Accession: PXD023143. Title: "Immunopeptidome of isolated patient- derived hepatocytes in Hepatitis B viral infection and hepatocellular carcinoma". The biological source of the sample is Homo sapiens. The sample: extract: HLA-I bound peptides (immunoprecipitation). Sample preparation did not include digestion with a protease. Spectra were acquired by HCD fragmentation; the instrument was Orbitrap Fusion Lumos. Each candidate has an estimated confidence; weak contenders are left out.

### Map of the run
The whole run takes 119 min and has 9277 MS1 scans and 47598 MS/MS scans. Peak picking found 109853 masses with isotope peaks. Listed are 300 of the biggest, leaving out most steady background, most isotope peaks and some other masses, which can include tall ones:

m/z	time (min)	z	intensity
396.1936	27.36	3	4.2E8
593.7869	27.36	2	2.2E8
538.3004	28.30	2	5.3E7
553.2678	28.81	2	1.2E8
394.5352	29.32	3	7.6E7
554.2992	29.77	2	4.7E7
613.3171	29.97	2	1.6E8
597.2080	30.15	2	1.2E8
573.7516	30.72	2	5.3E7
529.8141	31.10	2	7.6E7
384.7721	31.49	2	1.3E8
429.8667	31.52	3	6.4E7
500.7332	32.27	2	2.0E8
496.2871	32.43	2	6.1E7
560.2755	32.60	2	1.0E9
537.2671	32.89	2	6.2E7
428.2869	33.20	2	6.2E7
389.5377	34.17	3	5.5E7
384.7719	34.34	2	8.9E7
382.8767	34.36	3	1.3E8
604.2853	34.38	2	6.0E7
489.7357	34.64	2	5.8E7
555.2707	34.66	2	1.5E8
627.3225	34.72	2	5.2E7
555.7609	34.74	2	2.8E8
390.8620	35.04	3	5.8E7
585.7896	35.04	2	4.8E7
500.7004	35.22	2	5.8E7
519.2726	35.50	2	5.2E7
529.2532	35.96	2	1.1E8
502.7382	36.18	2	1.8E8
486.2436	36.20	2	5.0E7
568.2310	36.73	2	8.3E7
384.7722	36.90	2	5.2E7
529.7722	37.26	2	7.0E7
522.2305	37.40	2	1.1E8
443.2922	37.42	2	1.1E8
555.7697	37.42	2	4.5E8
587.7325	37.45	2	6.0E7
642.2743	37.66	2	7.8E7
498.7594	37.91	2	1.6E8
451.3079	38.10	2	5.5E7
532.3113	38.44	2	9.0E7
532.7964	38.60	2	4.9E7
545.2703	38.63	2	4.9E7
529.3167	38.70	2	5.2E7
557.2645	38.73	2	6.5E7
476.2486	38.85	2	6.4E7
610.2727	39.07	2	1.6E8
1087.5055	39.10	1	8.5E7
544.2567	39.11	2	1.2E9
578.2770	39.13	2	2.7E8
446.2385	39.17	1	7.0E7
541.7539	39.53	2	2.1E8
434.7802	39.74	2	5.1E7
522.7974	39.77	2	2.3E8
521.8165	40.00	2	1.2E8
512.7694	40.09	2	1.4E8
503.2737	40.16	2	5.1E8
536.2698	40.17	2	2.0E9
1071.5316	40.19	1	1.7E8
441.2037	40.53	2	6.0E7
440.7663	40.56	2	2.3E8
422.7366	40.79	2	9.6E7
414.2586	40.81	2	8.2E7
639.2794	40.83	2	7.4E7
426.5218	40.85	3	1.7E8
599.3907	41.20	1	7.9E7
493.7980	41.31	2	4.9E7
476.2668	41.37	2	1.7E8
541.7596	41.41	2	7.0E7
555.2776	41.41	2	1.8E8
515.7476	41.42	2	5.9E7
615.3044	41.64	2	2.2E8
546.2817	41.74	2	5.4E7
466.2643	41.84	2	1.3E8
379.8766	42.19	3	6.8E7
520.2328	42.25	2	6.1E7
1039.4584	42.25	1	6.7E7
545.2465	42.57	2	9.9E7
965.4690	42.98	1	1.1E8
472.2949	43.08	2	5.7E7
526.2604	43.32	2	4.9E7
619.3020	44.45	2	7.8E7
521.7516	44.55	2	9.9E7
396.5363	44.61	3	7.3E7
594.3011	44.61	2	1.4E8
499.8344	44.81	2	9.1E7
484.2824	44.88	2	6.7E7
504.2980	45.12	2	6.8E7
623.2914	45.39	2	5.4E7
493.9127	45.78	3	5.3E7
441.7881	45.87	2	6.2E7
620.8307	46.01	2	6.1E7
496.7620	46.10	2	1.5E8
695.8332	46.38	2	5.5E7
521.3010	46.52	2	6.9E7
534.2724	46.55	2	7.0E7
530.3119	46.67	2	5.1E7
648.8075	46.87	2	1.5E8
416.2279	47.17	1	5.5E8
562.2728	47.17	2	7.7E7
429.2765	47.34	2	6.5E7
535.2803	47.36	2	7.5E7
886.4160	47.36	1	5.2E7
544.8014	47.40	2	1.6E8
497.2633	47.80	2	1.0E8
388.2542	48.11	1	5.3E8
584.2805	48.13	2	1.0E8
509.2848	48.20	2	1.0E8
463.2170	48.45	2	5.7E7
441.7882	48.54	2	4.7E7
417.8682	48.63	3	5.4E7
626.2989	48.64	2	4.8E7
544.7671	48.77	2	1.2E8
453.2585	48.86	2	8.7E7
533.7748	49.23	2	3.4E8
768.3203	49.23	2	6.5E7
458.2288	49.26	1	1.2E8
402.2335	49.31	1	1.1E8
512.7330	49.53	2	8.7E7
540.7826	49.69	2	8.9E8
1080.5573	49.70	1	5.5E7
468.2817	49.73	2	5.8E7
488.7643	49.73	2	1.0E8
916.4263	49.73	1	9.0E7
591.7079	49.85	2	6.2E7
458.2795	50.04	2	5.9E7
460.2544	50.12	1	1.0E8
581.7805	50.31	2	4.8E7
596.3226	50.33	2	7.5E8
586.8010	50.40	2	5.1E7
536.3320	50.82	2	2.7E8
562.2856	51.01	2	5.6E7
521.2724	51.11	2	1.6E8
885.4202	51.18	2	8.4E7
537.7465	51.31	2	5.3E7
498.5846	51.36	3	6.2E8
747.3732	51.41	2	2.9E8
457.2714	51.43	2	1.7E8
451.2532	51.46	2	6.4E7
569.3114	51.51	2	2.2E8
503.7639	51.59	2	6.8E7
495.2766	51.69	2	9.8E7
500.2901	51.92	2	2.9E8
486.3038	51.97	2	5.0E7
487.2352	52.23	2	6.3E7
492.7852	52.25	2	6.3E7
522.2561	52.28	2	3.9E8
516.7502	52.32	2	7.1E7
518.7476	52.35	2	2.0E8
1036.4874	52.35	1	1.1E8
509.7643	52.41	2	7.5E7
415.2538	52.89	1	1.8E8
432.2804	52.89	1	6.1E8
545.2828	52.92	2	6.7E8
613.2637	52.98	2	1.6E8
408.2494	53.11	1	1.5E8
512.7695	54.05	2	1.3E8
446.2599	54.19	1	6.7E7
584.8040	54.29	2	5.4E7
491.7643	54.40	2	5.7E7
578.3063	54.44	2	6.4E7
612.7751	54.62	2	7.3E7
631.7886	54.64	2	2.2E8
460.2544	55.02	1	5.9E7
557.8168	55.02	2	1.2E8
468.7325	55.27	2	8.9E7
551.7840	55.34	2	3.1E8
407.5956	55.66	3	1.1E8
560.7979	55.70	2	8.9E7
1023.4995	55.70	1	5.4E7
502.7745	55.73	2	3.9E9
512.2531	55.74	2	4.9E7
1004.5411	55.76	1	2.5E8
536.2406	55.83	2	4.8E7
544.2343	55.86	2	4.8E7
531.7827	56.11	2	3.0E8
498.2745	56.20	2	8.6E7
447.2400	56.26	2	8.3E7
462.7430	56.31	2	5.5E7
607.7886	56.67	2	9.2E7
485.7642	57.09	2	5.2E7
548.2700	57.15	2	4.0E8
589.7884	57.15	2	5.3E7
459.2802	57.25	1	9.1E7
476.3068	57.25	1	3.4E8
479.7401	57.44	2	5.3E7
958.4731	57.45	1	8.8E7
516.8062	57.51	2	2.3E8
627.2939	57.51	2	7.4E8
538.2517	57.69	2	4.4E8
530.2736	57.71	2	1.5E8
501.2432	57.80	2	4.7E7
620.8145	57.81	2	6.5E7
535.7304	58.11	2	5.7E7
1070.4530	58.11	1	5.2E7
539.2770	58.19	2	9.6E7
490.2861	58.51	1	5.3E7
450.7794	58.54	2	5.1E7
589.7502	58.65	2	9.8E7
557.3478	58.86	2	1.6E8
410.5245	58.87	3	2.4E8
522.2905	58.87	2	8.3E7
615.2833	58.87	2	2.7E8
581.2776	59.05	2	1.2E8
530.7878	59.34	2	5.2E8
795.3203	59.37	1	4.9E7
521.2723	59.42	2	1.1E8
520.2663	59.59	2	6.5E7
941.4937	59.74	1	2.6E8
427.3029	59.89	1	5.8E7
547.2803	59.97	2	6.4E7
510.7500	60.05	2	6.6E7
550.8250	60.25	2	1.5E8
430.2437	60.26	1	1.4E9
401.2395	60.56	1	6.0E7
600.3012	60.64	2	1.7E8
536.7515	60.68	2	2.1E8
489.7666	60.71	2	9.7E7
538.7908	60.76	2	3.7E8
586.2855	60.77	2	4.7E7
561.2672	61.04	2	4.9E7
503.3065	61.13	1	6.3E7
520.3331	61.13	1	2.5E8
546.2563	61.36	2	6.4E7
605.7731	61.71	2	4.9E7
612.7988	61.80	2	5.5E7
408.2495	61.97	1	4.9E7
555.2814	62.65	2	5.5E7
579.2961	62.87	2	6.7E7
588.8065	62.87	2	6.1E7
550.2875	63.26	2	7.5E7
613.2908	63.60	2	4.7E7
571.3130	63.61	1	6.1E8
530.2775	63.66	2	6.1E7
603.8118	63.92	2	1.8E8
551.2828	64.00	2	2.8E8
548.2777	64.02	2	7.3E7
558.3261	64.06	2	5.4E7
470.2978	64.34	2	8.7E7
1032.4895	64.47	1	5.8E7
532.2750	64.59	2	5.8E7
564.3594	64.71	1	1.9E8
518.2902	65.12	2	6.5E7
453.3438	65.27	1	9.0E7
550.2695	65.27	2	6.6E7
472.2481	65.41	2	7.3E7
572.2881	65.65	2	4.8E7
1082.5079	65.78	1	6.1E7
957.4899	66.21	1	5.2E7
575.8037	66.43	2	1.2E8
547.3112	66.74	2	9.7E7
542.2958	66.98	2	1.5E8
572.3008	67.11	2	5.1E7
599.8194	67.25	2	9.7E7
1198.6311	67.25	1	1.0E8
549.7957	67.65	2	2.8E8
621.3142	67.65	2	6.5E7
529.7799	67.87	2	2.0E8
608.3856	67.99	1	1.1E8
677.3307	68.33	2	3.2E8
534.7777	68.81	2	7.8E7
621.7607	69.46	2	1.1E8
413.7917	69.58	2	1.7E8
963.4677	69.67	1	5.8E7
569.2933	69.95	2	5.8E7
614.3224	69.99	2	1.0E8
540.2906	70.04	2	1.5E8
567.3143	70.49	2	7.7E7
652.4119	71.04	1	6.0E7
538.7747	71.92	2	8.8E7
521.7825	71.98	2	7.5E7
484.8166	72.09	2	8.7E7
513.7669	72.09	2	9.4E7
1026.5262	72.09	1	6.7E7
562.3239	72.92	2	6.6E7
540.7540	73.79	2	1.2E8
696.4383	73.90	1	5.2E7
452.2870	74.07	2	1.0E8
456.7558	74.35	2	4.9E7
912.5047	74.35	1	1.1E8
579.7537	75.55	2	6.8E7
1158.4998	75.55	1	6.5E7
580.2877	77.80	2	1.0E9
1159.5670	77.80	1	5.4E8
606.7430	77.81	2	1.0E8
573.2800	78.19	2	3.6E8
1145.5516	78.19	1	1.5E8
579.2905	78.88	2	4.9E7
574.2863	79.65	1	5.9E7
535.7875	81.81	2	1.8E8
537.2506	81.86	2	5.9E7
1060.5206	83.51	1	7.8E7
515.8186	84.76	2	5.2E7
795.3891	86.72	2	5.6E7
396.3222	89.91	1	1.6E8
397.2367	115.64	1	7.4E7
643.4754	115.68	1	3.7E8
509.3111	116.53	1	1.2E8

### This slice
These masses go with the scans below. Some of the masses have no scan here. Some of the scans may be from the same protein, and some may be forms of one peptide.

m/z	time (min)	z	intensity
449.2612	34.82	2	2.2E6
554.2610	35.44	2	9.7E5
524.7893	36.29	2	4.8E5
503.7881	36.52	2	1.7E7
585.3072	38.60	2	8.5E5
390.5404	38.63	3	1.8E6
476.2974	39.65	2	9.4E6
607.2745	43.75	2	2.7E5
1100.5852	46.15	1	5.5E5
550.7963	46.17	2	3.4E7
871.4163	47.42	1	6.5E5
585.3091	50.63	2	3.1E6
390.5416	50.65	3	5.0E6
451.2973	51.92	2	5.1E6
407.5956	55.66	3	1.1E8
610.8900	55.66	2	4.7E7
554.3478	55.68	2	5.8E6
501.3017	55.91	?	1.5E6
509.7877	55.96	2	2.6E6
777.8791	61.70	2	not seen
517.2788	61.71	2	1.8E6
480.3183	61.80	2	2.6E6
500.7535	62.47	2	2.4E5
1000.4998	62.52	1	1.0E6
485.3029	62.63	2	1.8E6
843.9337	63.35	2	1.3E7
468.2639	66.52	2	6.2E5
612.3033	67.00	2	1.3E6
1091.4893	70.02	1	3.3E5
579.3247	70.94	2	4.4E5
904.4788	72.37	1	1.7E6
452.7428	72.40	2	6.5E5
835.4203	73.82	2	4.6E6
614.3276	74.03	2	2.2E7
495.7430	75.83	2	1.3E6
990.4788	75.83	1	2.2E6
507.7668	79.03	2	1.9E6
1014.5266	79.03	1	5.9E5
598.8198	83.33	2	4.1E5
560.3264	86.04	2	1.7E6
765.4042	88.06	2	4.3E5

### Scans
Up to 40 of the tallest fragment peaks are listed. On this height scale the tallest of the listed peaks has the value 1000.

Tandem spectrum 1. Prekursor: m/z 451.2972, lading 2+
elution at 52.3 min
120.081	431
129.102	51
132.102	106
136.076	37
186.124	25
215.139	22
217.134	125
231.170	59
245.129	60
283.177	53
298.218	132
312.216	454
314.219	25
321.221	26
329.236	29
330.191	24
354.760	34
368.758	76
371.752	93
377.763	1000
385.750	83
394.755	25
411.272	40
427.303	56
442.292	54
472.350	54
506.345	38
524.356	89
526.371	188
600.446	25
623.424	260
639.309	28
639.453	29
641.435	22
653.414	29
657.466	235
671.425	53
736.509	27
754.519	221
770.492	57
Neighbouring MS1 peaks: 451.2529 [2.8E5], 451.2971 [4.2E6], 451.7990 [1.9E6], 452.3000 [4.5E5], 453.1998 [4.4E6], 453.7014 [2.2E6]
Proposed peptides:
1. FPGKKLVL: 99%
From: Complement C3 (C3, P01024)
Interpreted peaks: immonium F 120.081, y1 132.102, int(GK) 186.124, a2 217.134, y2 231.170, b2 245.129, int(PGK) 283.177, int(GKK) 314.219, y6++ 329.236, y7++ 377.763, b7++ 385.750, int(PGKK) 411.272, int(GKKL) 427.303, p-H2O++ 442.292, y4 472.350, int(PGKKL) 524.356, y5 600.446, int(PGKKLV) 623.424, b6-H2O 653.414, y6 657.466, b6 671.425, y7 754.519, b7 770.492

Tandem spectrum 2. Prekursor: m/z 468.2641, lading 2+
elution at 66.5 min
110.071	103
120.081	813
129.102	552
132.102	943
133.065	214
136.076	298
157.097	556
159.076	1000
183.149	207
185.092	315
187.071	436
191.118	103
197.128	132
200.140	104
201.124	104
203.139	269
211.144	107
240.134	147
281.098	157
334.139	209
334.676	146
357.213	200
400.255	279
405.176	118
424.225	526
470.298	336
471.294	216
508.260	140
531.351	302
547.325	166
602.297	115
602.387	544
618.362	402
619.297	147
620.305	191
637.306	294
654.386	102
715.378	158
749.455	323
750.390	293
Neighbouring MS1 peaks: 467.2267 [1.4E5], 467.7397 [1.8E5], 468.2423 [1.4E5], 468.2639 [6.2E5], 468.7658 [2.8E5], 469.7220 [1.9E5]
Proposed peptides:
1. DAFAKSLAL: 99%
From: Protein strawberry notch homolog 2 (SBNO2, Q9Y2G9)
Interpreted peaks: immonium F 120.081, y1 132.102, a2 159.076, b2 187.071, int(AK) 200.140, int(SL) 201.124, y2 203.139, b3 334.139, int(AKSL) 400.255, b4 405.176, y5 531.351, b6-H2O 602.297, y6 602.387, b6 620.305, b7-H2O 715.378, y7 749.455

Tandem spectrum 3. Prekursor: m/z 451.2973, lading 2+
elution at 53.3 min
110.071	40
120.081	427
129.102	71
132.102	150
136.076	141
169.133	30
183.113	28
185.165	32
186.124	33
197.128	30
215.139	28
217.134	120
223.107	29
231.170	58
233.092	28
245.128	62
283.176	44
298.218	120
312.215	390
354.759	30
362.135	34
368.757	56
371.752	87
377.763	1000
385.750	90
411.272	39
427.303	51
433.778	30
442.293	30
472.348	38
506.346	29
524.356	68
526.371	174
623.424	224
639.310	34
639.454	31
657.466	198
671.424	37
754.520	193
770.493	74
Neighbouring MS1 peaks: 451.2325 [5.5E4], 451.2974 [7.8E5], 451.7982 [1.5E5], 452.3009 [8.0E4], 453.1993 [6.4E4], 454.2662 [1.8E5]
Same precursor as scan 1. The peaks in common include that scan's b7, b7++, y1, y2, y4, y6, y7 and y7++.
Proposed peptides:
1. FPGKKLVL: 99%
From: Complement C3 (C3, P01024)
Interpreted peaks: immonium F 120.081, y1 132.102, int(GK) 186.124, a2 217.134, y2 231.170, b2 245.128, int(PGK) 283.176, y7++ 377.763, b7++ 385.750, int(PGKK) 411.272, int(GKKL) 427.303, p-H2O++ 442.293, y4 472.348, int(PGKKL) 524.356, int(PGKKLV) 623.424, y6 657.466, b6 671.424, y7 754.520, b7 770.493

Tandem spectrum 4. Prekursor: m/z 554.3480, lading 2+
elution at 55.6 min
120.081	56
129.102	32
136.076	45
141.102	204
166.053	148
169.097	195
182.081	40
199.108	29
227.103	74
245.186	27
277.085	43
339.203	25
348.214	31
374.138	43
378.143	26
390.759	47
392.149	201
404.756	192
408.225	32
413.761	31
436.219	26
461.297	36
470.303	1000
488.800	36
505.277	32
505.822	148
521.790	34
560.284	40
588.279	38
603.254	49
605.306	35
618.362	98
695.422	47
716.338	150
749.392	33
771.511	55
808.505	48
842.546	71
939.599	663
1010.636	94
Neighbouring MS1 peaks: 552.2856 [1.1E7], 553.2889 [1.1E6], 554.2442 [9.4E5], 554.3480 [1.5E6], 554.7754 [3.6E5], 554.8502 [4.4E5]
Proposed peptides:
1. PAPAIRKEIL: 99%
From: Phospholipid phosphatase 3 (PLPP3, O14495)
Interpreted peaks: a2 141.102, b2 169.097, y2 245.186, y8-H2O++ 461.297, y8++ 470.303, b9++ 488.800, y9++ 505.822, int(PAIRKE) 695.422, y6 771.511, y7 842.546, y8 939.599, y9 1010.636

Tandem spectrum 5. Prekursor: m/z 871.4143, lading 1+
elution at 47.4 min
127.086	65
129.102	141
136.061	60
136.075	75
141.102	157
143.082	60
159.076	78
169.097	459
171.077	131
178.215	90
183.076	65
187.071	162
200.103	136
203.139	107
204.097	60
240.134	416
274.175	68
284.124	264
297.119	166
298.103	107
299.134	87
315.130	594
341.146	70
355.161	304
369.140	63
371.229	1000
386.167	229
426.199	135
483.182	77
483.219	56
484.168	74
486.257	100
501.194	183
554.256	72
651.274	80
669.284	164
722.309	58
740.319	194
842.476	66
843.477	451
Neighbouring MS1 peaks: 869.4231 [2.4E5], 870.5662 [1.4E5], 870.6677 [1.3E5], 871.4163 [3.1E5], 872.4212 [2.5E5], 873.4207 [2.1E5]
Proposed peptides:
1. DAQADPAAL: 99%
From: Protein strawberry notch homolog 2 (SBNO2, Q9Y2G9)
Interpreted peaks: int(PA-CO) 141.102, int(AA) 143.082, a2 159.076, int(PA) 169.097, b2 187.071, int(AQ) 200.103, y2 203.139, int(PAA) 240.134, y3 274.175, int(ADP) 284.124, b3 315.130, int(ADPA) 355.161, b4-NH3 369.140, y4 371.229, b4 386.167, b5-H2O 483.182, b5-NH3 484.168, y5 486.257, b5 501.194, b7-H2O 651.274, b7 669.284, b8-H2O 722.309, b8 740.319

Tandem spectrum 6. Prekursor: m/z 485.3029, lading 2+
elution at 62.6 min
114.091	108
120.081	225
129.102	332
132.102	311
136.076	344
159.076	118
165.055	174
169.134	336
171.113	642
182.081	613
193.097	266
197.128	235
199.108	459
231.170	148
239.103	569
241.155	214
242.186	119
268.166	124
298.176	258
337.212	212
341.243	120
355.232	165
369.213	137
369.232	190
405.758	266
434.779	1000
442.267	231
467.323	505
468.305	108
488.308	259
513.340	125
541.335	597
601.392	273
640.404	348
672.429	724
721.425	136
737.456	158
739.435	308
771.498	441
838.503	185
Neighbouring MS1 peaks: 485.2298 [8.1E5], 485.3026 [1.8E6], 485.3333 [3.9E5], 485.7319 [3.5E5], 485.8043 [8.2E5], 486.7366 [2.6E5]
Proposed peptides:
1. TPVALKEVL: 99%
From: Netrin receptor UNC5B (UNC5B, Q8IZJ1)
Interpreted peaks: y1-H2O 114.091, y1 132.102, int(PV-CO) 169.134, a2 171.113, int(PV) 197.128, b2 199.108, y2 231.170, int(LK) 242.186, int(PVA) 268.166, b3 298.176, b4 369.213, y8++ 434.779, int(ALKE) 442.267, y4 488.308, y5 601.392, y6 672.429, b7-H2O 721.425, b7 739.435, y7 771.498, b8 838.503

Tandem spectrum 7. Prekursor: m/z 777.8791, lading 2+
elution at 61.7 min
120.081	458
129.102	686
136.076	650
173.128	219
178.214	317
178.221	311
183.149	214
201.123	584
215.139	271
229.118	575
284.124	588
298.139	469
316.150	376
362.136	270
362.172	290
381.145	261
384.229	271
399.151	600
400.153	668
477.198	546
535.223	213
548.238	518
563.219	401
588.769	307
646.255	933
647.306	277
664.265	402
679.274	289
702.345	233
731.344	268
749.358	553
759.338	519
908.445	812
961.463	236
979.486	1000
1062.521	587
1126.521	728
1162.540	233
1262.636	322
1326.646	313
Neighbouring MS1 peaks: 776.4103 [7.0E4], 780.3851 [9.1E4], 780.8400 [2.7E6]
Proposed peptides: no confident match

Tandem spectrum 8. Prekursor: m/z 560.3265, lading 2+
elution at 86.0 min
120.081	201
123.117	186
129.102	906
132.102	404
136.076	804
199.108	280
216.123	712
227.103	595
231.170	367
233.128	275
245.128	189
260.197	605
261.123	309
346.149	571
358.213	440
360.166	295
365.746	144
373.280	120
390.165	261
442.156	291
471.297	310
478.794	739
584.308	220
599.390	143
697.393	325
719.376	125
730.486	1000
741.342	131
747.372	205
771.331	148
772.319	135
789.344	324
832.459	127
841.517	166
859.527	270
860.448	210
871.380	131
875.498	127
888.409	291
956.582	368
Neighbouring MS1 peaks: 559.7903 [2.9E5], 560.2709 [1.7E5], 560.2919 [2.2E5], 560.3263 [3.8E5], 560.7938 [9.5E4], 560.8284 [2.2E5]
Proposed peptides:
1. YPEPFLIKL: 99%
From: U2 snRNP-associated SURP motif-containing protein (U2SURP, O15042)
Interpreted peaks: immonium F 120.081, y1 132.102, immonium Y 136.076, int(PE-CO) 199.108, int(PE) 227.103, a2 233.128, int(PF) 245.128, y2 260.197, b2 261.123, int(PFL) 358.213, y6++ 365.746, y3 373.280, b3 390.165, int(PFLI) 471.297, y8++ 478.794, int(PEPFL) 584.308, int(PFLIK) 599.390, int(PEPFLI) 697.393, a6 719.376, y6 730.486, b6 747.372, a7 832.459, y7-H2O 841.517, y7 859.527, b7 860.448, y8 956.582

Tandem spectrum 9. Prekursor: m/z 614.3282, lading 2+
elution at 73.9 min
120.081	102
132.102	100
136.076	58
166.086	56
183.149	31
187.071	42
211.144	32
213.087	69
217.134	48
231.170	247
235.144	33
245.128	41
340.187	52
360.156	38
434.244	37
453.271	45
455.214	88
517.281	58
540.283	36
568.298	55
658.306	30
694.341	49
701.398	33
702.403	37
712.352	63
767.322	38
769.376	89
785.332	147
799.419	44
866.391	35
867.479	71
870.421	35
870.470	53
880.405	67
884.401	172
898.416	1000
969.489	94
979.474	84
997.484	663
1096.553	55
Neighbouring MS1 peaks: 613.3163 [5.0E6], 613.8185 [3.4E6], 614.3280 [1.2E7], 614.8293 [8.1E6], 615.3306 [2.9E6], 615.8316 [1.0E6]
Proposed peptides:
1. IPIEDGSGEVVL: 98%
From: Complement C3 (C3, P01024)
Interpreted peaks: y1 132.102, a2 183.149, int(GE) 187.071, b2 211.144, y2 231.170, int(PIE) 340.187, b4 453.271, int(PIED) 455.214, b5 568.298, b7-H2O 694.341, b7 712.352, b8 769.376, a9 870.421, b9-H2O 880.405, b9 898.416, a10 969.489, b10-H2O 979.474, b10 997.484, b11 1096.553

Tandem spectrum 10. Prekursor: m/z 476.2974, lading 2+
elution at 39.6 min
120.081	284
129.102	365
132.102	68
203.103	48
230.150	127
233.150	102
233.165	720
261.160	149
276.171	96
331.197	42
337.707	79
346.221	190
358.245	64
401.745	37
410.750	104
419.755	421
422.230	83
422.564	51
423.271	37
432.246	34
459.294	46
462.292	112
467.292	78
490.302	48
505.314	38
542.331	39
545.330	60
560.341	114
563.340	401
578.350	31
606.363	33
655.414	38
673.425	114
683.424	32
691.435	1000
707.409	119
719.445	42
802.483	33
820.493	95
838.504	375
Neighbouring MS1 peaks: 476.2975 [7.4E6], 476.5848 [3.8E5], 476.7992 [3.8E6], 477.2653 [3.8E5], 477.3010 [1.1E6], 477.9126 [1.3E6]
Proposed peptides:
1. LFKTKTTL: 99%
From: Phospholipid phosphatase 3 (PLPP3, O14495)
Interpreted peaks: immonium F 120.081, y1 132.102, int(TT) 203.103, int(KT) 230.150, y2 233.150, a2 233.165, b2 261.160, int(FK) 276.171, int(TKT) 331.197, y6-NH3++ 337.707, y6++ 346.221, int(KTK) 358.245, b7-H2O++ 401.745, b7++ 410.750, y7++ 419.755, int(TKTT) 432.246, int(KTKT) 459.294, y4 462.292, p-H2O++ 467.292, b4 490.302, int(FKTK) 505.314, y5-H2O 545.330, y5 563.340, y6-H2O 673.425, y6 691.435, b6 719.445, b7-H2O 802.483, b7 820.493, y7 838.504

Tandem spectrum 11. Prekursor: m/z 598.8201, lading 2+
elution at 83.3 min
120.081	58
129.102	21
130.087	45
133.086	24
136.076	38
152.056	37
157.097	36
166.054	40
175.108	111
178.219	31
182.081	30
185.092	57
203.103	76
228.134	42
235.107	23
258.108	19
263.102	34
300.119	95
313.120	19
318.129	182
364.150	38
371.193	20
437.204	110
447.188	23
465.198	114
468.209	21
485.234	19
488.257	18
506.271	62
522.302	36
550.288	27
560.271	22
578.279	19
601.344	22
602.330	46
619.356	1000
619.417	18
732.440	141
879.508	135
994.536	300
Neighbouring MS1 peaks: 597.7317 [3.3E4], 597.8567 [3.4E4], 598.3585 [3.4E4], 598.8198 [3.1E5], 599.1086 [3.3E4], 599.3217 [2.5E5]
Proposed peptides:
1. TTDFIPSFRL: 99%
From: Complement C3 (C3, P01024)
Interpreted peaks: immonium F 120.081, a2 175.108, b2-H2O 185.092, b2 203.103, int(SF) 235.107, int(DF) 263.102, b3-H2O 300.119, b3 318.129, int(TDF) 364.150, a4 437.204, b4-H2O 447.188, b4 465.198, y4 522.302, a5 550.288, b5-H2O 560.271, b5 578.279, y5-H2O 601.344, y5-NH3 602.330, y5 619.356, y6 732.440, y7 879.508, y8 994.536

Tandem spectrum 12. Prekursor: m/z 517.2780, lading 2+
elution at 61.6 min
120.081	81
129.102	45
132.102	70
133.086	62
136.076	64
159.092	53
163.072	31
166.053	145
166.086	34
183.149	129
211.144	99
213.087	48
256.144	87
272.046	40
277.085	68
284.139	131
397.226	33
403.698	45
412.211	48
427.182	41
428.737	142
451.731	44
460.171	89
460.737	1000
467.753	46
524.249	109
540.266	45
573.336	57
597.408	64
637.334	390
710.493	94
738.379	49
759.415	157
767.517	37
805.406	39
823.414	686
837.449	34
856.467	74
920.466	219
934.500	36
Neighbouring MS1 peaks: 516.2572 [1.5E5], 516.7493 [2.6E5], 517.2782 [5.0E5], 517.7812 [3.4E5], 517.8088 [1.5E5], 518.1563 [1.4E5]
Proposed peptides:
1. LPWIRTTM(+15.99): 99%
From: Cathepsin G (CTSG, P08311)
Interpreted peaks: immonium W 159.092, y1 166.053, a2 183.149, b2 211.144, int(PW-CO) 256.144, int(PW) 284.139, b3 397.226, y6-NH3++ 403.698, y6++ 412.211, y7-CH4SO++ 428.737, y7-H2O++ 451.731, y7++ 460.737, y4 524.249, y5-CH4SO 573.336, y5 637.334, y6-CH4SO 759.415, y6-H2O 805.406, y6 823.414, y7-CH4SO 856.467, y7 920.466

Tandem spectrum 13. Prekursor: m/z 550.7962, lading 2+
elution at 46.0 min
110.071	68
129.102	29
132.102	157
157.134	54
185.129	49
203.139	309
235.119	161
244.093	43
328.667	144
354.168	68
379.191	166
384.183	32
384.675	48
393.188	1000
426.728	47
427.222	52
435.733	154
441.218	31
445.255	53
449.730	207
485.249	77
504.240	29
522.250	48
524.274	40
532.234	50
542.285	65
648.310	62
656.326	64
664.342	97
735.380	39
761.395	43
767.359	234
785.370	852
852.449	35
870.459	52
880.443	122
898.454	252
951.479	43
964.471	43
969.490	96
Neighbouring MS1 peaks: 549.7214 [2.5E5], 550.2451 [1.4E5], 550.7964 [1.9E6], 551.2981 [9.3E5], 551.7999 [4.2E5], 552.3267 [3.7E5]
Proposed peptides:
1. HPHAVNEIAL: 99%
From: Formin-like protein 3 (FMNL3, Q8IVF7) (or a close relative)
Interpreted peaks: immonium H 110.071, y1 132.102, y2-H2O 185.129, y2 203.139, b2 235.119, int(NE) 244.093, b6++ 328.667, b3-H2O 354.168, b7-H2O++ 384.183, b7-NH3++ 384.675, b7++ 393.188, b8-NH3++ 441.218, b8++ 449.730, b9++ 485.249, b5-H2O 524.274, b5 542.285, int(PHAVNE) 648.310, b6 656.326, b7-H2O 767.359, b7 785.370, a8 870.459, b8-H2O 880.443, b8 898.454, b9-H2O 951.479, b9 969.490

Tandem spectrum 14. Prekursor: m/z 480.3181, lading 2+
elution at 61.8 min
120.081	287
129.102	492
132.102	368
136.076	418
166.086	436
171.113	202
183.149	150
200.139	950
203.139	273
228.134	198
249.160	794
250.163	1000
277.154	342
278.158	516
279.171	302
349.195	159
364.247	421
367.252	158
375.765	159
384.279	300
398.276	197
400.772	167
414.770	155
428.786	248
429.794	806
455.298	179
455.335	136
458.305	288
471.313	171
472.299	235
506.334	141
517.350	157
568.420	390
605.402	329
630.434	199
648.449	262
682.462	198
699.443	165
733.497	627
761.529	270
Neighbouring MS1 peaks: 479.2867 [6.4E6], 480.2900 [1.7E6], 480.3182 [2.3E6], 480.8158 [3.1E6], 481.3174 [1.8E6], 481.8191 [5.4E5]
Proposed peptides:
1. TPLKKFLL: 99%
From: Long-chain-fatty-acid--CoA ligase 5 (ACSL5, Q9ULC5)
Interpreted peaks: immonium F 120.081, y1 132.102, a2 171.113, b7++ 414.770, y7++ 429.794, p-H2O++ 471.313, y5 648.449, y6 761.529

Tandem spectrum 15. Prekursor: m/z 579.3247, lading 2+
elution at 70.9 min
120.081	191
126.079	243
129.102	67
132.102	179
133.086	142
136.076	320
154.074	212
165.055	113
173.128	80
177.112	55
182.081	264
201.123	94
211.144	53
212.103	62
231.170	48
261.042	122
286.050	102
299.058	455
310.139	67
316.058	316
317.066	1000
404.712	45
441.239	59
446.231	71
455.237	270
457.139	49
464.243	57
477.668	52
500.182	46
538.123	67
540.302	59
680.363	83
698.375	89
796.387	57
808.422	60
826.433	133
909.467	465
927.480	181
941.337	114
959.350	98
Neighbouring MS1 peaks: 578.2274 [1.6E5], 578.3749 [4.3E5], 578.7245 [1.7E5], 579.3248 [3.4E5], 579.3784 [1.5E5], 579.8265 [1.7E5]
Proposed peptides:
1. LPLSEGTQTVL: 99%
From: Netrin receptor UNC5B (UNC5B, Q8IZJ1)
Interpreted peaks: y1 132.102, b2 211.144, y2 231.170, b5 540.302, b7-H2O 680.363, b7 698.375, b8-H2O 808.422, b8 826.433, b9-H2O 909.467, b9 927.480

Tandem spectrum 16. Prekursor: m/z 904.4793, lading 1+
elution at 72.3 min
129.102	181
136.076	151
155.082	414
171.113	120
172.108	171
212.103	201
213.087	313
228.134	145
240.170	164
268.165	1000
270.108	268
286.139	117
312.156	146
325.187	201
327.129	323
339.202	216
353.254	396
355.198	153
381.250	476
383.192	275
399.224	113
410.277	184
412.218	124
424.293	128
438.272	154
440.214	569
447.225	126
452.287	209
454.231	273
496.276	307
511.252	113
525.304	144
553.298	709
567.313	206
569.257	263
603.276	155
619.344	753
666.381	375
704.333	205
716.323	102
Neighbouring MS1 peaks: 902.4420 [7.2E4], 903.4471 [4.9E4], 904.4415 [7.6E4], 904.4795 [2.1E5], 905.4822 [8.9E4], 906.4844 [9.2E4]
Proposed peptides:
1. AVDPGLLGY: 99%
From: Atrophin-1 (ATN1, P54259)
Interpreted peaks: immonium Y 136.076, b2 171.113, int(PGL) 268.165, int(DPG) 270.108, b3 286.139, int(VDP) 312.156, a4 355.198, int(PGLL) 381.250, b4 383.192, a5 412.218, int(PGLLG) 438.272, b5 440.214, a6 525.304, b6 553.298, y6 619.344, b7 666.381

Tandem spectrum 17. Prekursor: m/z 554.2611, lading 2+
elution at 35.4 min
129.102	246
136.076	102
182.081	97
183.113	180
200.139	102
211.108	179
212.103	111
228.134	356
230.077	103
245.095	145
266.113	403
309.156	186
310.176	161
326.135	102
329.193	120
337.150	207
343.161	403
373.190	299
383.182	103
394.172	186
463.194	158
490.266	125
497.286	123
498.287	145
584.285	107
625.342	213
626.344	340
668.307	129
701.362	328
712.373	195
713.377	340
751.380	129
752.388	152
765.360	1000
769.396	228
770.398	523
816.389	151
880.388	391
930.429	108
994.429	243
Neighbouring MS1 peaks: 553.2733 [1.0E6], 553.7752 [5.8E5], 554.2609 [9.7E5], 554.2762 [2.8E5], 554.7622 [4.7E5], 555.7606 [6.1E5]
Proposed peptides:
1. LNDPNPM(+15.99)KY: 99%
From: LIM and calponin homology domains-containing protein 1 (LIMCH1, Q9UPQ0)
Interpreted peaks: immonium Y 136.076, y1 182.081, a2 200.139, b2-NH3 211.108, b2 228.134, int(PNP) 309.156, y2 310.176, b3-NH3 326.135, b3 343.161, int(PM(+15.99)K) 373.190, y6++ 383.182, y4-CH4SO 490.266, int(PNPM(+15.99)K) 584.285, y5 668.307, y6-CH4SO 701.362, y6 765.360, y7-CH4SO 816.389, y7 880.388, y8-CH4SO 930.429, y8 994.429

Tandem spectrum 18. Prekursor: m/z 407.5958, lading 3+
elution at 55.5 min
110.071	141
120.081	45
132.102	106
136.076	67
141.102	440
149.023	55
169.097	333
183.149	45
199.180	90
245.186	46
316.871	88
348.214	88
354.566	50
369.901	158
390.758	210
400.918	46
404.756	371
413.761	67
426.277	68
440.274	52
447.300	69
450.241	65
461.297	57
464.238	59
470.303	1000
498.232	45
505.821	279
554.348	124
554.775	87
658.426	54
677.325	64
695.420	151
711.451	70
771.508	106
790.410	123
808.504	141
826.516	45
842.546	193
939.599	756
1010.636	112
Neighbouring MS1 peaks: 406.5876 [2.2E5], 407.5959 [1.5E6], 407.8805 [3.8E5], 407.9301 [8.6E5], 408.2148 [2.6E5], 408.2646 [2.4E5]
Relative to scan 4, this peptide measures about 113.08 Da heavier. Recurring here: that scan's y2, y6, y7, y8, y8++, y9 and y9++.
Proposed peptides:
1. LPAPAIRKEIL: 99%
From: Phospholipid phosphatase 3 (PLPP3, O14495)
Interpreted peaks: y1 132.102, int(PA-CO) 141.102, int(PA) 169.097, a2 183.149, y2 245.186, y10+++ 369.901, y8-H2O++ 461.297, y8++ 470.303, y9++ 505.821, y10++ 554.348, y5 658.426, int(PAIRKE) 695.420, y6 771.508, y7 842.546, y8 939.599, y9 1010.636

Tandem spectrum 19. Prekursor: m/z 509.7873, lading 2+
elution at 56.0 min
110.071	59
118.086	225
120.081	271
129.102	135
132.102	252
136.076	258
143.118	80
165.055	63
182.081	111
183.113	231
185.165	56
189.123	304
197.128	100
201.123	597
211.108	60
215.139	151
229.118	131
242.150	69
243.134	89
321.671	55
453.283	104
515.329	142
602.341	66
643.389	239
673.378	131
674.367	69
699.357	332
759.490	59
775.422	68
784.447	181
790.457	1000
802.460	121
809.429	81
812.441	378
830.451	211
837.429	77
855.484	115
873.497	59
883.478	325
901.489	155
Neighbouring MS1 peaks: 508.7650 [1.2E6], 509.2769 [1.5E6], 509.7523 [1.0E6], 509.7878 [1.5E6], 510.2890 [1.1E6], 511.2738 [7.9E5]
Proposed peptides:
1. EVFQRGLAV: 99%
From: Long-chain-fatty-acid--CoA ligase 5 (ACSL5, Q9ULC5)
Interpreted peaks: y1 118.086, immonium F 120.081, y2 189.123, a2 201.123, b2-H2O 211.108, b2 229.118, int(GLA) 242.150, b5-H2O++ 321.671, y5 515.329, y6 643.389, b6-H2O 699.357, y7 790.457, a7 802.460, b7-H2O 812.441, b7 830.451, a8 873.497, b8-H2O 883.478, b8 901.489

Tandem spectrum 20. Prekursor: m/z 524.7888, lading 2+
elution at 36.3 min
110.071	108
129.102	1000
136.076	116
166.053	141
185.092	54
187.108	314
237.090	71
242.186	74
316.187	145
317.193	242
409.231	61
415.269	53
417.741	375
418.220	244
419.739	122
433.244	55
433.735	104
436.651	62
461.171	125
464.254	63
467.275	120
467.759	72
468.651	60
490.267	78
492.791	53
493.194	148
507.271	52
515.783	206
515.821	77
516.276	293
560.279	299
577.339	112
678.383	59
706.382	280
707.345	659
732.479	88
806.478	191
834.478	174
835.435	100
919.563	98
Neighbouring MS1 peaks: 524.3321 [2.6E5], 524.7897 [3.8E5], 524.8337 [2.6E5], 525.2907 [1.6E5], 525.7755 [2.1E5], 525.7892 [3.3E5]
Proposed peptides:
1. DVKELKVAM(+15.99): 99%
From: Centrin-2 (CETN2, P41208)
Interpreted peaks: y1 166.053, a2 187.108, y2 237.090, y7-NH3++ 409.231, y7++ 417.741, y4 464.254, y8++ 467.275, p-CH4SO++ 492.791, p-H2O++ 515.783, p-NH3++ 516.276, y5 577.339, y6 706.382, y7 834.478
Probable second peptide in the scan: KLKAKYPSL (2+, m/z 524.33): b2 242.186, y3 316.187, y6 678.383, b6 732.479, y7 806.478, y8 919.563

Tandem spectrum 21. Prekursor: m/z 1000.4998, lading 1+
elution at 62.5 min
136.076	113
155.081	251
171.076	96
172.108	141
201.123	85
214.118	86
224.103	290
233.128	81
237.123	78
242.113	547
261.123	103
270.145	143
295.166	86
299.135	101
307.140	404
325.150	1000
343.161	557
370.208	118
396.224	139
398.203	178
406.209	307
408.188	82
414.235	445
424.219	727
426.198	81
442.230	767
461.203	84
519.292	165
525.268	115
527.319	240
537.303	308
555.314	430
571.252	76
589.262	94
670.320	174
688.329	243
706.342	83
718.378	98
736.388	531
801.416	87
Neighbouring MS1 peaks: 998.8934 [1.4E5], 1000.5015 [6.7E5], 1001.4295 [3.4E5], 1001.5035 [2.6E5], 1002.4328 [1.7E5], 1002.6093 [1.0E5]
Proposed peptides:
1. YTPGSTVLY: 85%
From: Complement C3 (C3, P01024)
Interpreted peaks: immonium Y 136.076, a2 237.123, y2 295.166, b6-H2O 589.262, b7-H2O 688.329, b7 706.342, y7-H2O 718.378, y7 736.388, b8-H2O 801.416

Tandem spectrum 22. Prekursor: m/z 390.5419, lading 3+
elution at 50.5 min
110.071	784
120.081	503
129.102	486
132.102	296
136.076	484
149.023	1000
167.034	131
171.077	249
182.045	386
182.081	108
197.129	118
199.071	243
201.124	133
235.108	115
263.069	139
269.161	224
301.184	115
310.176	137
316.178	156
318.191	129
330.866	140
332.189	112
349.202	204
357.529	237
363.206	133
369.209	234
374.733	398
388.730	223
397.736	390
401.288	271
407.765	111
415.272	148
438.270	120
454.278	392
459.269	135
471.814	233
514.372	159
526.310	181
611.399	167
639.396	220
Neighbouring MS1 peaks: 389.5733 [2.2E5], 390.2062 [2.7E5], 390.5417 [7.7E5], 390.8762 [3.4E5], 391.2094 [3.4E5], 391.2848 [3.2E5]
Proposed peptides:
1. DM(+15.99)LQRQLHL: 99%
From: Rho guanine nucleotide exchange factor 18 (ARHGEF18, Q6ZSZ5)
Interpreted peaks: immonium H 110.071, y1 132.102, b2-CH4SO 199.071, b2 263.069, y2 269.161, p-CH4SO+++ 369.209, y6++ 397.736, y7++ 454.278, int(LQRQ) 526.310

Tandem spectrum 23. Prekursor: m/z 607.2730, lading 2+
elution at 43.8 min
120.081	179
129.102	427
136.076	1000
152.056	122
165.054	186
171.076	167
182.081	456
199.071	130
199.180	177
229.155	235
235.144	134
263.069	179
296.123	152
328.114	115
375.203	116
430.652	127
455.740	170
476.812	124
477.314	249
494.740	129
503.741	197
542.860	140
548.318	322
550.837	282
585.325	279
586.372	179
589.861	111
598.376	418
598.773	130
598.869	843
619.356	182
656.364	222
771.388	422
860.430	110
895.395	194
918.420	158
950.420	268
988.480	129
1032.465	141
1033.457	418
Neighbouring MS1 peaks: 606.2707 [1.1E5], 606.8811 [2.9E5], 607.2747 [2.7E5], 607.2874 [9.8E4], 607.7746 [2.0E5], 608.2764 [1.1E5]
Proposed peptides:
1. KLEDVADM(+15.99)NY: 99%
From: Long-chain-fatty-acid--CoA ligase 5 (ACSL5, Q9ULC5)
Interpreted peaks: immonium Y 136.076, y1 182.081, y2 296.123, b5 585.325, b6 656.364, b7 771.388, b8 918.420, b9 1032.465

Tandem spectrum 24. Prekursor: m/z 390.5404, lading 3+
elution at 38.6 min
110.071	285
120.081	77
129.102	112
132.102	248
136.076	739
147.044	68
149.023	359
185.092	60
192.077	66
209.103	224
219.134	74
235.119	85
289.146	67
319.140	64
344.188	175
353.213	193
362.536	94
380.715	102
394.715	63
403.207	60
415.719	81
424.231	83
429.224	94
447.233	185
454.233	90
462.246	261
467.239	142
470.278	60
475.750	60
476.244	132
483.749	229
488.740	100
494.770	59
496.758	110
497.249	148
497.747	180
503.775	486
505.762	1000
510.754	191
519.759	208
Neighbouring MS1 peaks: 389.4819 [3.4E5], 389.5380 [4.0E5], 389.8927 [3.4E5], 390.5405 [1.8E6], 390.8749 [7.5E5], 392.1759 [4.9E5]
Proposed peptides:
1. YPRNRYTSL: 99%
From: Glioma pathogenesis-related protein 1 (GLIPR1, P48060)
Interpreted peaks: y1 132.102, immonium Y 136.076, y2 219.134, b5++ 344.188, b7-H2O++ 467.239, b7++ 476.244, y8-H2O++ 494.770, y8++ 503.775, b8-H2O++ 510.754, b8++ 519.759

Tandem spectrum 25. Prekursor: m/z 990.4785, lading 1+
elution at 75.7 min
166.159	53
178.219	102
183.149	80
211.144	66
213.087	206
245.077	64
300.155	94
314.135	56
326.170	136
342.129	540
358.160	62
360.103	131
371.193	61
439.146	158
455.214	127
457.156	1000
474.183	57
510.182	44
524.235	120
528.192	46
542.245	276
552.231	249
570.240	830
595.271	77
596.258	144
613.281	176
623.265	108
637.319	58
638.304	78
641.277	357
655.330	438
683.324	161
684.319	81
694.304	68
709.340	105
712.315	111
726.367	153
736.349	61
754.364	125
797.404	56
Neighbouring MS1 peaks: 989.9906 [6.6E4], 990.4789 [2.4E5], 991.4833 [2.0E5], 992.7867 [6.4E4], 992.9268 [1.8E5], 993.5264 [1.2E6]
Proposed peptides:
1. LPDEDLAAF: 99%
From: Constitutive coactivator of PPAR-gamma-like protein 2 (FAM120C, Q9NX05)
Interpreted peaks: a2 183.149, b2 211.144, int(DLA) 300.155, b3 326.170, int(PDE) 342.129, int(EDL) 358.160, int(DED) 360.103, int(DLAA) 371.193, b4 455.214, int(PDED) 457.156, a5 542.245, b5-H2O 552.231, b5 570.240, int(PDEDLA) 641.277, a6 655.330, b6 683.324, a7 726.367, b7-H2O 736.349, b7 754.364

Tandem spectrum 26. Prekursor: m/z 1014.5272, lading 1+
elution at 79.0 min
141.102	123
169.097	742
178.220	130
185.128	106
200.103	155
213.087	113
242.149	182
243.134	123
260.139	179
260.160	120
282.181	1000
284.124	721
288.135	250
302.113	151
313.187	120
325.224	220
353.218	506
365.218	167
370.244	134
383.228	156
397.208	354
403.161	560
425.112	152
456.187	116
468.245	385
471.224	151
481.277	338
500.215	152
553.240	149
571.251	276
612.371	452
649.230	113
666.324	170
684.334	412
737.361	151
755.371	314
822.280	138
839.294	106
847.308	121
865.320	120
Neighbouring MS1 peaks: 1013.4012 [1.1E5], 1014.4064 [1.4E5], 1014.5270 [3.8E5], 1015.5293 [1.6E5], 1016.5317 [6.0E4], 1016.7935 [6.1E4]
Proposed peptides:
1. TWDPALAQI: 99%
From: Glioma pathogenesis-related protein 1 (GLIPR1, P48060)
Interpreted peaks: y2-H2O 242.149, a2 260.139, y2 260.160, int(PAL) 282.181, int(DPA) 284.124, b2 288.135, y3-H2O 313.187, int(PALA) 353.218, int(DPAL) 397.208, b3 403.161, int(PALAQ) 481.277, b4 500.215, b5-H2O 553.240, b5 571.251, y6 612.371, b6-H2O 666.324, b6 684.334, b7-H2O 737.361, b7 755.371

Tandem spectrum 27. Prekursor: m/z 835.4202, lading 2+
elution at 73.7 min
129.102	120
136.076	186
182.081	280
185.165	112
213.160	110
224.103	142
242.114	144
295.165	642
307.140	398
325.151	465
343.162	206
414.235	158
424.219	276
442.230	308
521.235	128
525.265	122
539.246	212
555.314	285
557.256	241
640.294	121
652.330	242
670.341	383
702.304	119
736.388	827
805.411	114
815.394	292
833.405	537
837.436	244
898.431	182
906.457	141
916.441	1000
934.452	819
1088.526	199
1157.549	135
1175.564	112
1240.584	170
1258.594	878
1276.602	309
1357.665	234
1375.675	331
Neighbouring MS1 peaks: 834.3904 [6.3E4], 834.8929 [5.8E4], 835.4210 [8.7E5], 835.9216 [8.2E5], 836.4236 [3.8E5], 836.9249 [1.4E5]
Compared with scan 21, this peptide measures about 669.33 Da heavier. Recurring here: scan 21's y2 and y7. Moved by the same mass: that scan's b7 to 1375.675 (b13 here).
Proposed peptides:
1. (-17.03)-QTDKTIYTPGSTVLY: 99%
From: Complement C3 (C3, P01024)
Interpreted peaks: immonium Y 136.076, y1 182.081, int(VL-CO) 185.165, int(VL) 213.160, int(PGS-H2O) 224.103, int(PGS) 242.114, y2 295.165, int(TPGS) 343.162, int(PGSTV) 442.230, b5-H2O 539.246, int(PGSTVL) 555.314, b5 557.256, b6-H2O 652.330, b6 670.341, y7 736.388, a7 805.411, b7-H2O 815.394, b7 833.405, y8 837.436, a8 906.457, b8-H2O 916.441, b8 934.452, b10 1088.526, b11-H2O 1157.549, b11 1175.564, b12-H2O 1258.594, b12 1276.602, b13-H2O 1357.665, b13 1375.675

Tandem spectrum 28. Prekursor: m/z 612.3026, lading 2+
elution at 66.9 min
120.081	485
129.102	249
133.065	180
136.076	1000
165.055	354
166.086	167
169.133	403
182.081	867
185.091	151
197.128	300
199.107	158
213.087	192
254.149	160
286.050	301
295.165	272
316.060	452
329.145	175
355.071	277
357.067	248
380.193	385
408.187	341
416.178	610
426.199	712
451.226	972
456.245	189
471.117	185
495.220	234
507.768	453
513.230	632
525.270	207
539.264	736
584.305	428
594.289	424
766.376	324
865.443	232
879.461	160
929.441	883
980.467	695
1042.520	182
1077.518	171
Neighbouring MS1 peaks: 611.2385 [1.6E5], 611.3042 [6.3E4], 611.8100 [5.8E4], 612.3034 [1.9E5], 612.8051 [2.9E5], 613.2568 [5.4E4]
Proposed peptides:
1. PTEKFYYIY: 99%
From: Complement C3 (C3, P01024)
Interpreted peaks: immonium F 120.081, immonium Y 136.076, y1 182.081, b2 199.107, y2 295.165, b4 456.245, b6 766.376, b7 929.441, b8 1042.520

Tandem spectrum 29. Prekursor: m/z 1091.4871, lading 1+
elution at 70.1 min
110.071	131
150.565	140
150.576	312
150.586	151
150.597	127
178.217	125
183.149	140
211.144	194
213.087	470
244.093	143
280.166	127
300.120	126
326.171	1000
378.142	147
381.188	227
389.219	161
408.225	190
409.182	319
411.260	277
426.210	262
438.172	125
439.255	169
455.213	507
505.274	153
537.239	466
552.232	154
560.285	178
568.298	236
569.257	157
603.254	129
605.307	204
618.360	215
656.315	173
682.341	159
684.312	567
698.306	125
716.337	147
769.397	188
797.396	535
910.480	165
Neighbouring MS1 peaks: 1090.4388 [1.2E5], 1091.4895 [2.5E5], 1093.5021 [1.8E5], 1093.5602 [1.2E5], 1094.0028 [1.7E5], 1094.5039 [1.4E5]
Proposed peptides:
1. LPDIENEDF: 70%
2. PDIENEDFI: 30%
From: Glioma pathogenesis-related protein 1 (GLIPR1, P48060), if the peptide is right
Interpreted peaks, assuming the first: a2 183.149, b2 211.144, b3 326.171, a4 411.260, b4 439.255, b5 568.298, b6 682.341

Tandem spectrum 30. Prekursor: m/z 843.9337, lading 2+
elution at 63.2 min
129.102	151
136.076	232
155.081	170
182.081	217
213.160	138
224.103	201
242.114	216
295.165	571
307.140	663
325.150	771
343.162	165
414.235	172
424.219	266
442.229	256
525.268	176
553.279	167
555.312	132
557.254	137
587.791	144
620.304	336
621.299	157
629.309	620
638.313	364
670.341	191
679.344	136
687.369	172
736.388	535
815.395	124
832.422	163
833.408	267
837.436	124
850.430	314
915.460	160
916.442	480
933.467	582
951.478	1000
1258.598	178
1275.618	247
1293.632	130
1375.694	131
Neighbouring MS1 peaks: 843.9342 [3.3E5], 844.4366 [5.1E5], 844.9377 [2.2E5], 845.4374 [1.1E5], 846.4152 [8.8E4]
Relative to scan 27, the neutral mass is about 17.03 Da heavier. The peaks in common include scan 27's y1, y2, y7 and y8. Moved by the same mass: scan 27's b6 to 687.369, b7 to 850.430, b8 to 951.478, b12 to 1293.632.
Proposed peptides:
1. QTDKTIYTPGSTVLY: 99%
From: Complement C3 (C3, P01024)
Interpreted peaks: immonium Y 136.076, int(PG) 155.081, y1 182.081, int(VL) 213.160, int(PGS-H2O) 224.103, int(PGS) 242.114, y2 295.165, int(TPGS) 343.162, int(PGSTV) 442.229, b10++ 553.279, int(PGSTVL) 555.312, b5-NH3 557.254, b11-H2O++ 587.791, b12-H2O++ 638.313, b6-NH3 670.341, b6 687.369, y7 736.388, b7-H2O 832.422, b7-NH3 833.408, y8 837.436, b7 850.430, b8-H2O 933.467, b8 951.478, b12-H2O 1275.618, b12 1293.632

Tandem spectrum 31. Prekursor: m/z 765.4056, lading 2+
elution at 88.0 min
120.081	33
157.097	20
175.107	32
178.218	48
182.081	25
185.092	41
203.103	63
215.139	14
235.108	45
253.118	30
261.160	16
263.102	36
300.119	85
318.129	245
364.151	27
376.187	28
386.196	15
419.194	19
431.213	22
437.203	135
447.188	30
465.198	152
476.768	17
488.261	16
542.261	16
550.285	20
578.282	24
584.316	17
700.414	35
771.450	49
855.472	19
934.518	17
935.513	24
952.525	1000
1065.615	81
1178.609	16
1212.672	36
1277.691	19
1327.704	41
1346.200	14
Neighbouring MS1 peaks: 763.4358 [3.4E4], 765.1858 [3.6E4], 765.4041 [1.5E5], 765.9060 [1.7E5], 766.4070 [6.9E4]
Relative to scan 11, this peptide measures about 333.17 Da heavier. The peaks in common include scan 11's b2, b3, b4 and b5. Moved by the same mass: that scan's y4 to 855.472 (y7 here), y5 to 952.525 (y8 here), y6 to 1065.615 (y9 here), y7 to 1212.672 (y10 here), y8 to 1327.704 (y11 here).
Proposed peptides:
1. TTDFIPSFRLVAY: 99%
From: Complement C3 (C3, P01024)
Interpreted peaks: immonium F 120.081, a2 175.107, y1 182.081, b2-H2O 185.092, b2 203.103, y2-H2O 235.108, y2 253.118, int(FI) 261.160, int(DF) 263.102, b3-H2O 300.119, b3 318.129, int(TDF) 364.151, int(DFI) 376.187, a4 437.203, b4-H2O 447.188, b4 465.198, y8++ 476.768, int(PSFR) 488.261, a5 550.285, b5 578.282, int(PSFRLV) 700.414, y7 855.472, y8-H2O 934.518, y8 952.525, y9 1065.615, b10 1178.609, y10 1212.672, b11 1277.691, y11 1327.704

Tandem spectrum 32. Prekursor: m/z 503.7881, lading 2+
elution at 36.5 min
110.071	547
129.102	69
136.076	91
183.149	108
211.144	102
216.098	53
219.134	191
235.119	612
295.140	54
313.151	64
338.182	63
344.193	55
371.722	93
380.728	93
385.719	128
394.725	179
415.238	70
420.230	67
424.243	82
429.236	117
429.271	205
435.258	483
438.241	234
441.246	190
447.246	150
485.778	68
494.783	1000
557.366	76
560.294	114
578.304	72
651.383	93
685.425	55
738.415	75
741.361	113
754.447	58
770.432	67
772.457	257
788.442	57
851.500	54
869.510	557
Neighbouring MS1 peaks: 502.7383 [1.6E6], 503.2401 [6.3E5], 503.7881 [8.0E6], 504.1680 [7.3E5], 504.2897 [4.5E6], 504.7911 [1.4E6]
Proposed peptides:
1. HPSQKPLSI: 99%
From: Complement C3 (C3, P01024)
Interpreted peaks: immonium H 110.071, int(PL-CO) 183.149, int(PL) 211.144, int(SQ) 216.098, y2 219.134, b2 235.119, int(PSQ-H2O) 295.140, int(PSQ) 313.151, b6++ 338.182, int(SQK) 344.193, b7-H2O++ 385.719, b7++ 394.725, b8-H2O++ 429.236, y4 429.271, y8++ 435.258, b8++ 438.241, int(PSQK) 441.246, p-H2O++ 494.783, y5 557.366, b5-H2O 560.294, b5 578.304, int(PSQKPL) 651.383, y6 685.425, y7-H2O 754.447, b7-H2O 770.432, y7 772.457, b7 788.442, y8-H2O 851.500, y8 869.510

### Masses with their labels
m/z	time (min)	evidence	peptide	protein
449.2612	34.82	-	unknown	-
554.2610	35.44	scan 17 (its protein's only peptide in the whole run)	LNDPNPM(+15.99)KY	LIMCH1 (rests on one peptide)
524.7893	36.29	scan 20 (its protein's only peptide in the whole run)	DVKELKVAM(+15.99)	CETN2 (rests on one peptide)
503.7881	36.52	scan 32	HPSQKPLSI	C3
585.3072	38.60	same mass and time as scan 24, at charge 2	YPRNRYTSL	GLIPR1
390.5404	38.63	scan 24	YPRNRYTSL	GLIPR1
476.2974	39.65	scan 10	LFKTKTTL	PLPP3
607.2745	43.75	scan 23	KLEDVADM(+15.99)NY	ACSL5
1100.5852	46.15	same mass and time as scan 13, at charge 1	HPHAVNEIAL	FMNL3 (or a close relative)
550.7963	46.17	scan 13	HPHAVNEIAL	FMNL3 (or a close relative)
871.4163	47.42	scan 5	DAQADPAAL	SBNO2
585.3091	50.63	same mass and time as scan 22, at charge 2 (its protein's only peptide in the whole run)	DM(+15.99)LQRQLHL	ARHGEF18 (rests on one peptide)
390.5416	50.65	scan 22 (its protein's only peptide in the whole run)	DM(+15.99)LQRQLHL	ARHGEF18 (rests on one peptide)
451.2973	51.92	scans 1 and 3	FPGKKLVL	C3
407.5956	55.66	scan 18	LPAPAIRKEIL	PLPP3
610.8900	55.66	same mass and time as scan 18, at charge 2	LPAPAIRKEIL	PLPP3
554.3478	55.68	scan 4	PAPAIRKEIL	PLPP3
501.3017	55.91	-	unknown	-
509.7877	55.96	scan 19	EVFQRGLAV	ACSL5
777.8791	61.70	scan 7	unknown	-
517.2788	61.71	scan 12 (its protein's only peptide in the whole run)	LPWIRTTM(+15.99)	CTSG (rests on one peptide)
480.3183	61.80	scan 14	TPLKKFLL	ACSL5
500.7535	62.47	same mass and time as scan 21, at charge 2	YTPGSTVLY	C3
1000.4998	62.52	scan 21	YTPGSTVLY	C3
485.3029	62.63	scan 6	TPVALKEVL	UNC5B
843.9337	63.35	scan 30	QTDKTIYTPGSTVLY	C3
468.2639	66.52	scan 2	DAFAKSLAL	SBNO2
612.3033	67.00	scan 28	PTEKFYYIY	C3
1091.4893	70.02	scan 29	LPDIENEDF (uncertain)	GLIPR1, if the peptide is right
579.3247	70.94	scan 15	LPLSEGTQTVL	UNC5B
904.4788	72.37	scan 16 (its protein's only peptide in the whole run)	AVDPGLLGY	ATN1 (rests on one peptide)
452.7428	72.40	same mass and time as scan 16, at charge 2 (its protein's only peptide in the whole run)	AVDPGLLGY	ATN1 (rests on one peptide)
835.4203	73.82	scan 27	(-17.03)-QTDKTIYTPGSTVLY	C3
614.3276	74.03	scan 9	IPIEDGSGEVVL	C3
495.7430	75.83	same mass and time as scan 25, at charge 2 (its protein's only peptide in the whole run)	LPDEDLAAF	FAM120C (rests on one peptide)
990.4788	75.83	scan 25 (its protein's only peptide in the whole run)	LPDEDLAAF	FAM120C (rests on one peptide)
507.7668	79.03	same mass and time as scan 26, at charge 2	TWDPALAQI	GLIPR1
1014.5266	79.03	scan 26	TWDPALAQI	GLIPR1
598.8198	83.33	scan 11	TTDFIPSFRL	C3
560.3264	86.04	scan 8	YPEPFLIKL	U2SURP
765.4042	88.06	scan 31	TTDFIPSFRLVAY	C3

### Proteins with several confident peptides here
- Scans 1, 3, 9, 11, 21, 27, 28, 30, 31 and 32: 8 peptides of Complement C3 (C3, P01024). These scans cover residues 62-69, 133-147, 238-246, 291-302, 414-422 and 522-534 of its 1663 residues.
- Scans 2 and 5: 2 peptides of Protein strawberry notch homolog 2 (SBNO2, Q9Y2G9). These scans cover residues 1052-1060 and 1295-1303 of its 1366 residues.
- Scans 4, 10 and 18: 3 peptides of Phospholipid phosphatase 3 (PLPP3, O14495). These scans cover residues 277-284 and 286-296 of its 311 residues.
- Scans 6 and 15: 2 peptides of Netrin receptor UNC5B (UNC5B, Q8IZJ1). These scans cover residues 591-601 and 720-728 of its 945 residues.
- Scans 14, 19 and 23: 3 peptides of Long-chain-fatty-acid--CoA ligase 5 (ACSL5, Q9ULC5). These scans cover residues 79-87, 368-375 and 475-484 of its 683 residues.
- Scans 24 and 26: 2 peptides of Glioma pathogenesis-related protein 1 (GLIPR1, P48060). These scans cover residues 59-67 and 228-236 of its 266 residues. Scan 29 may belong here too.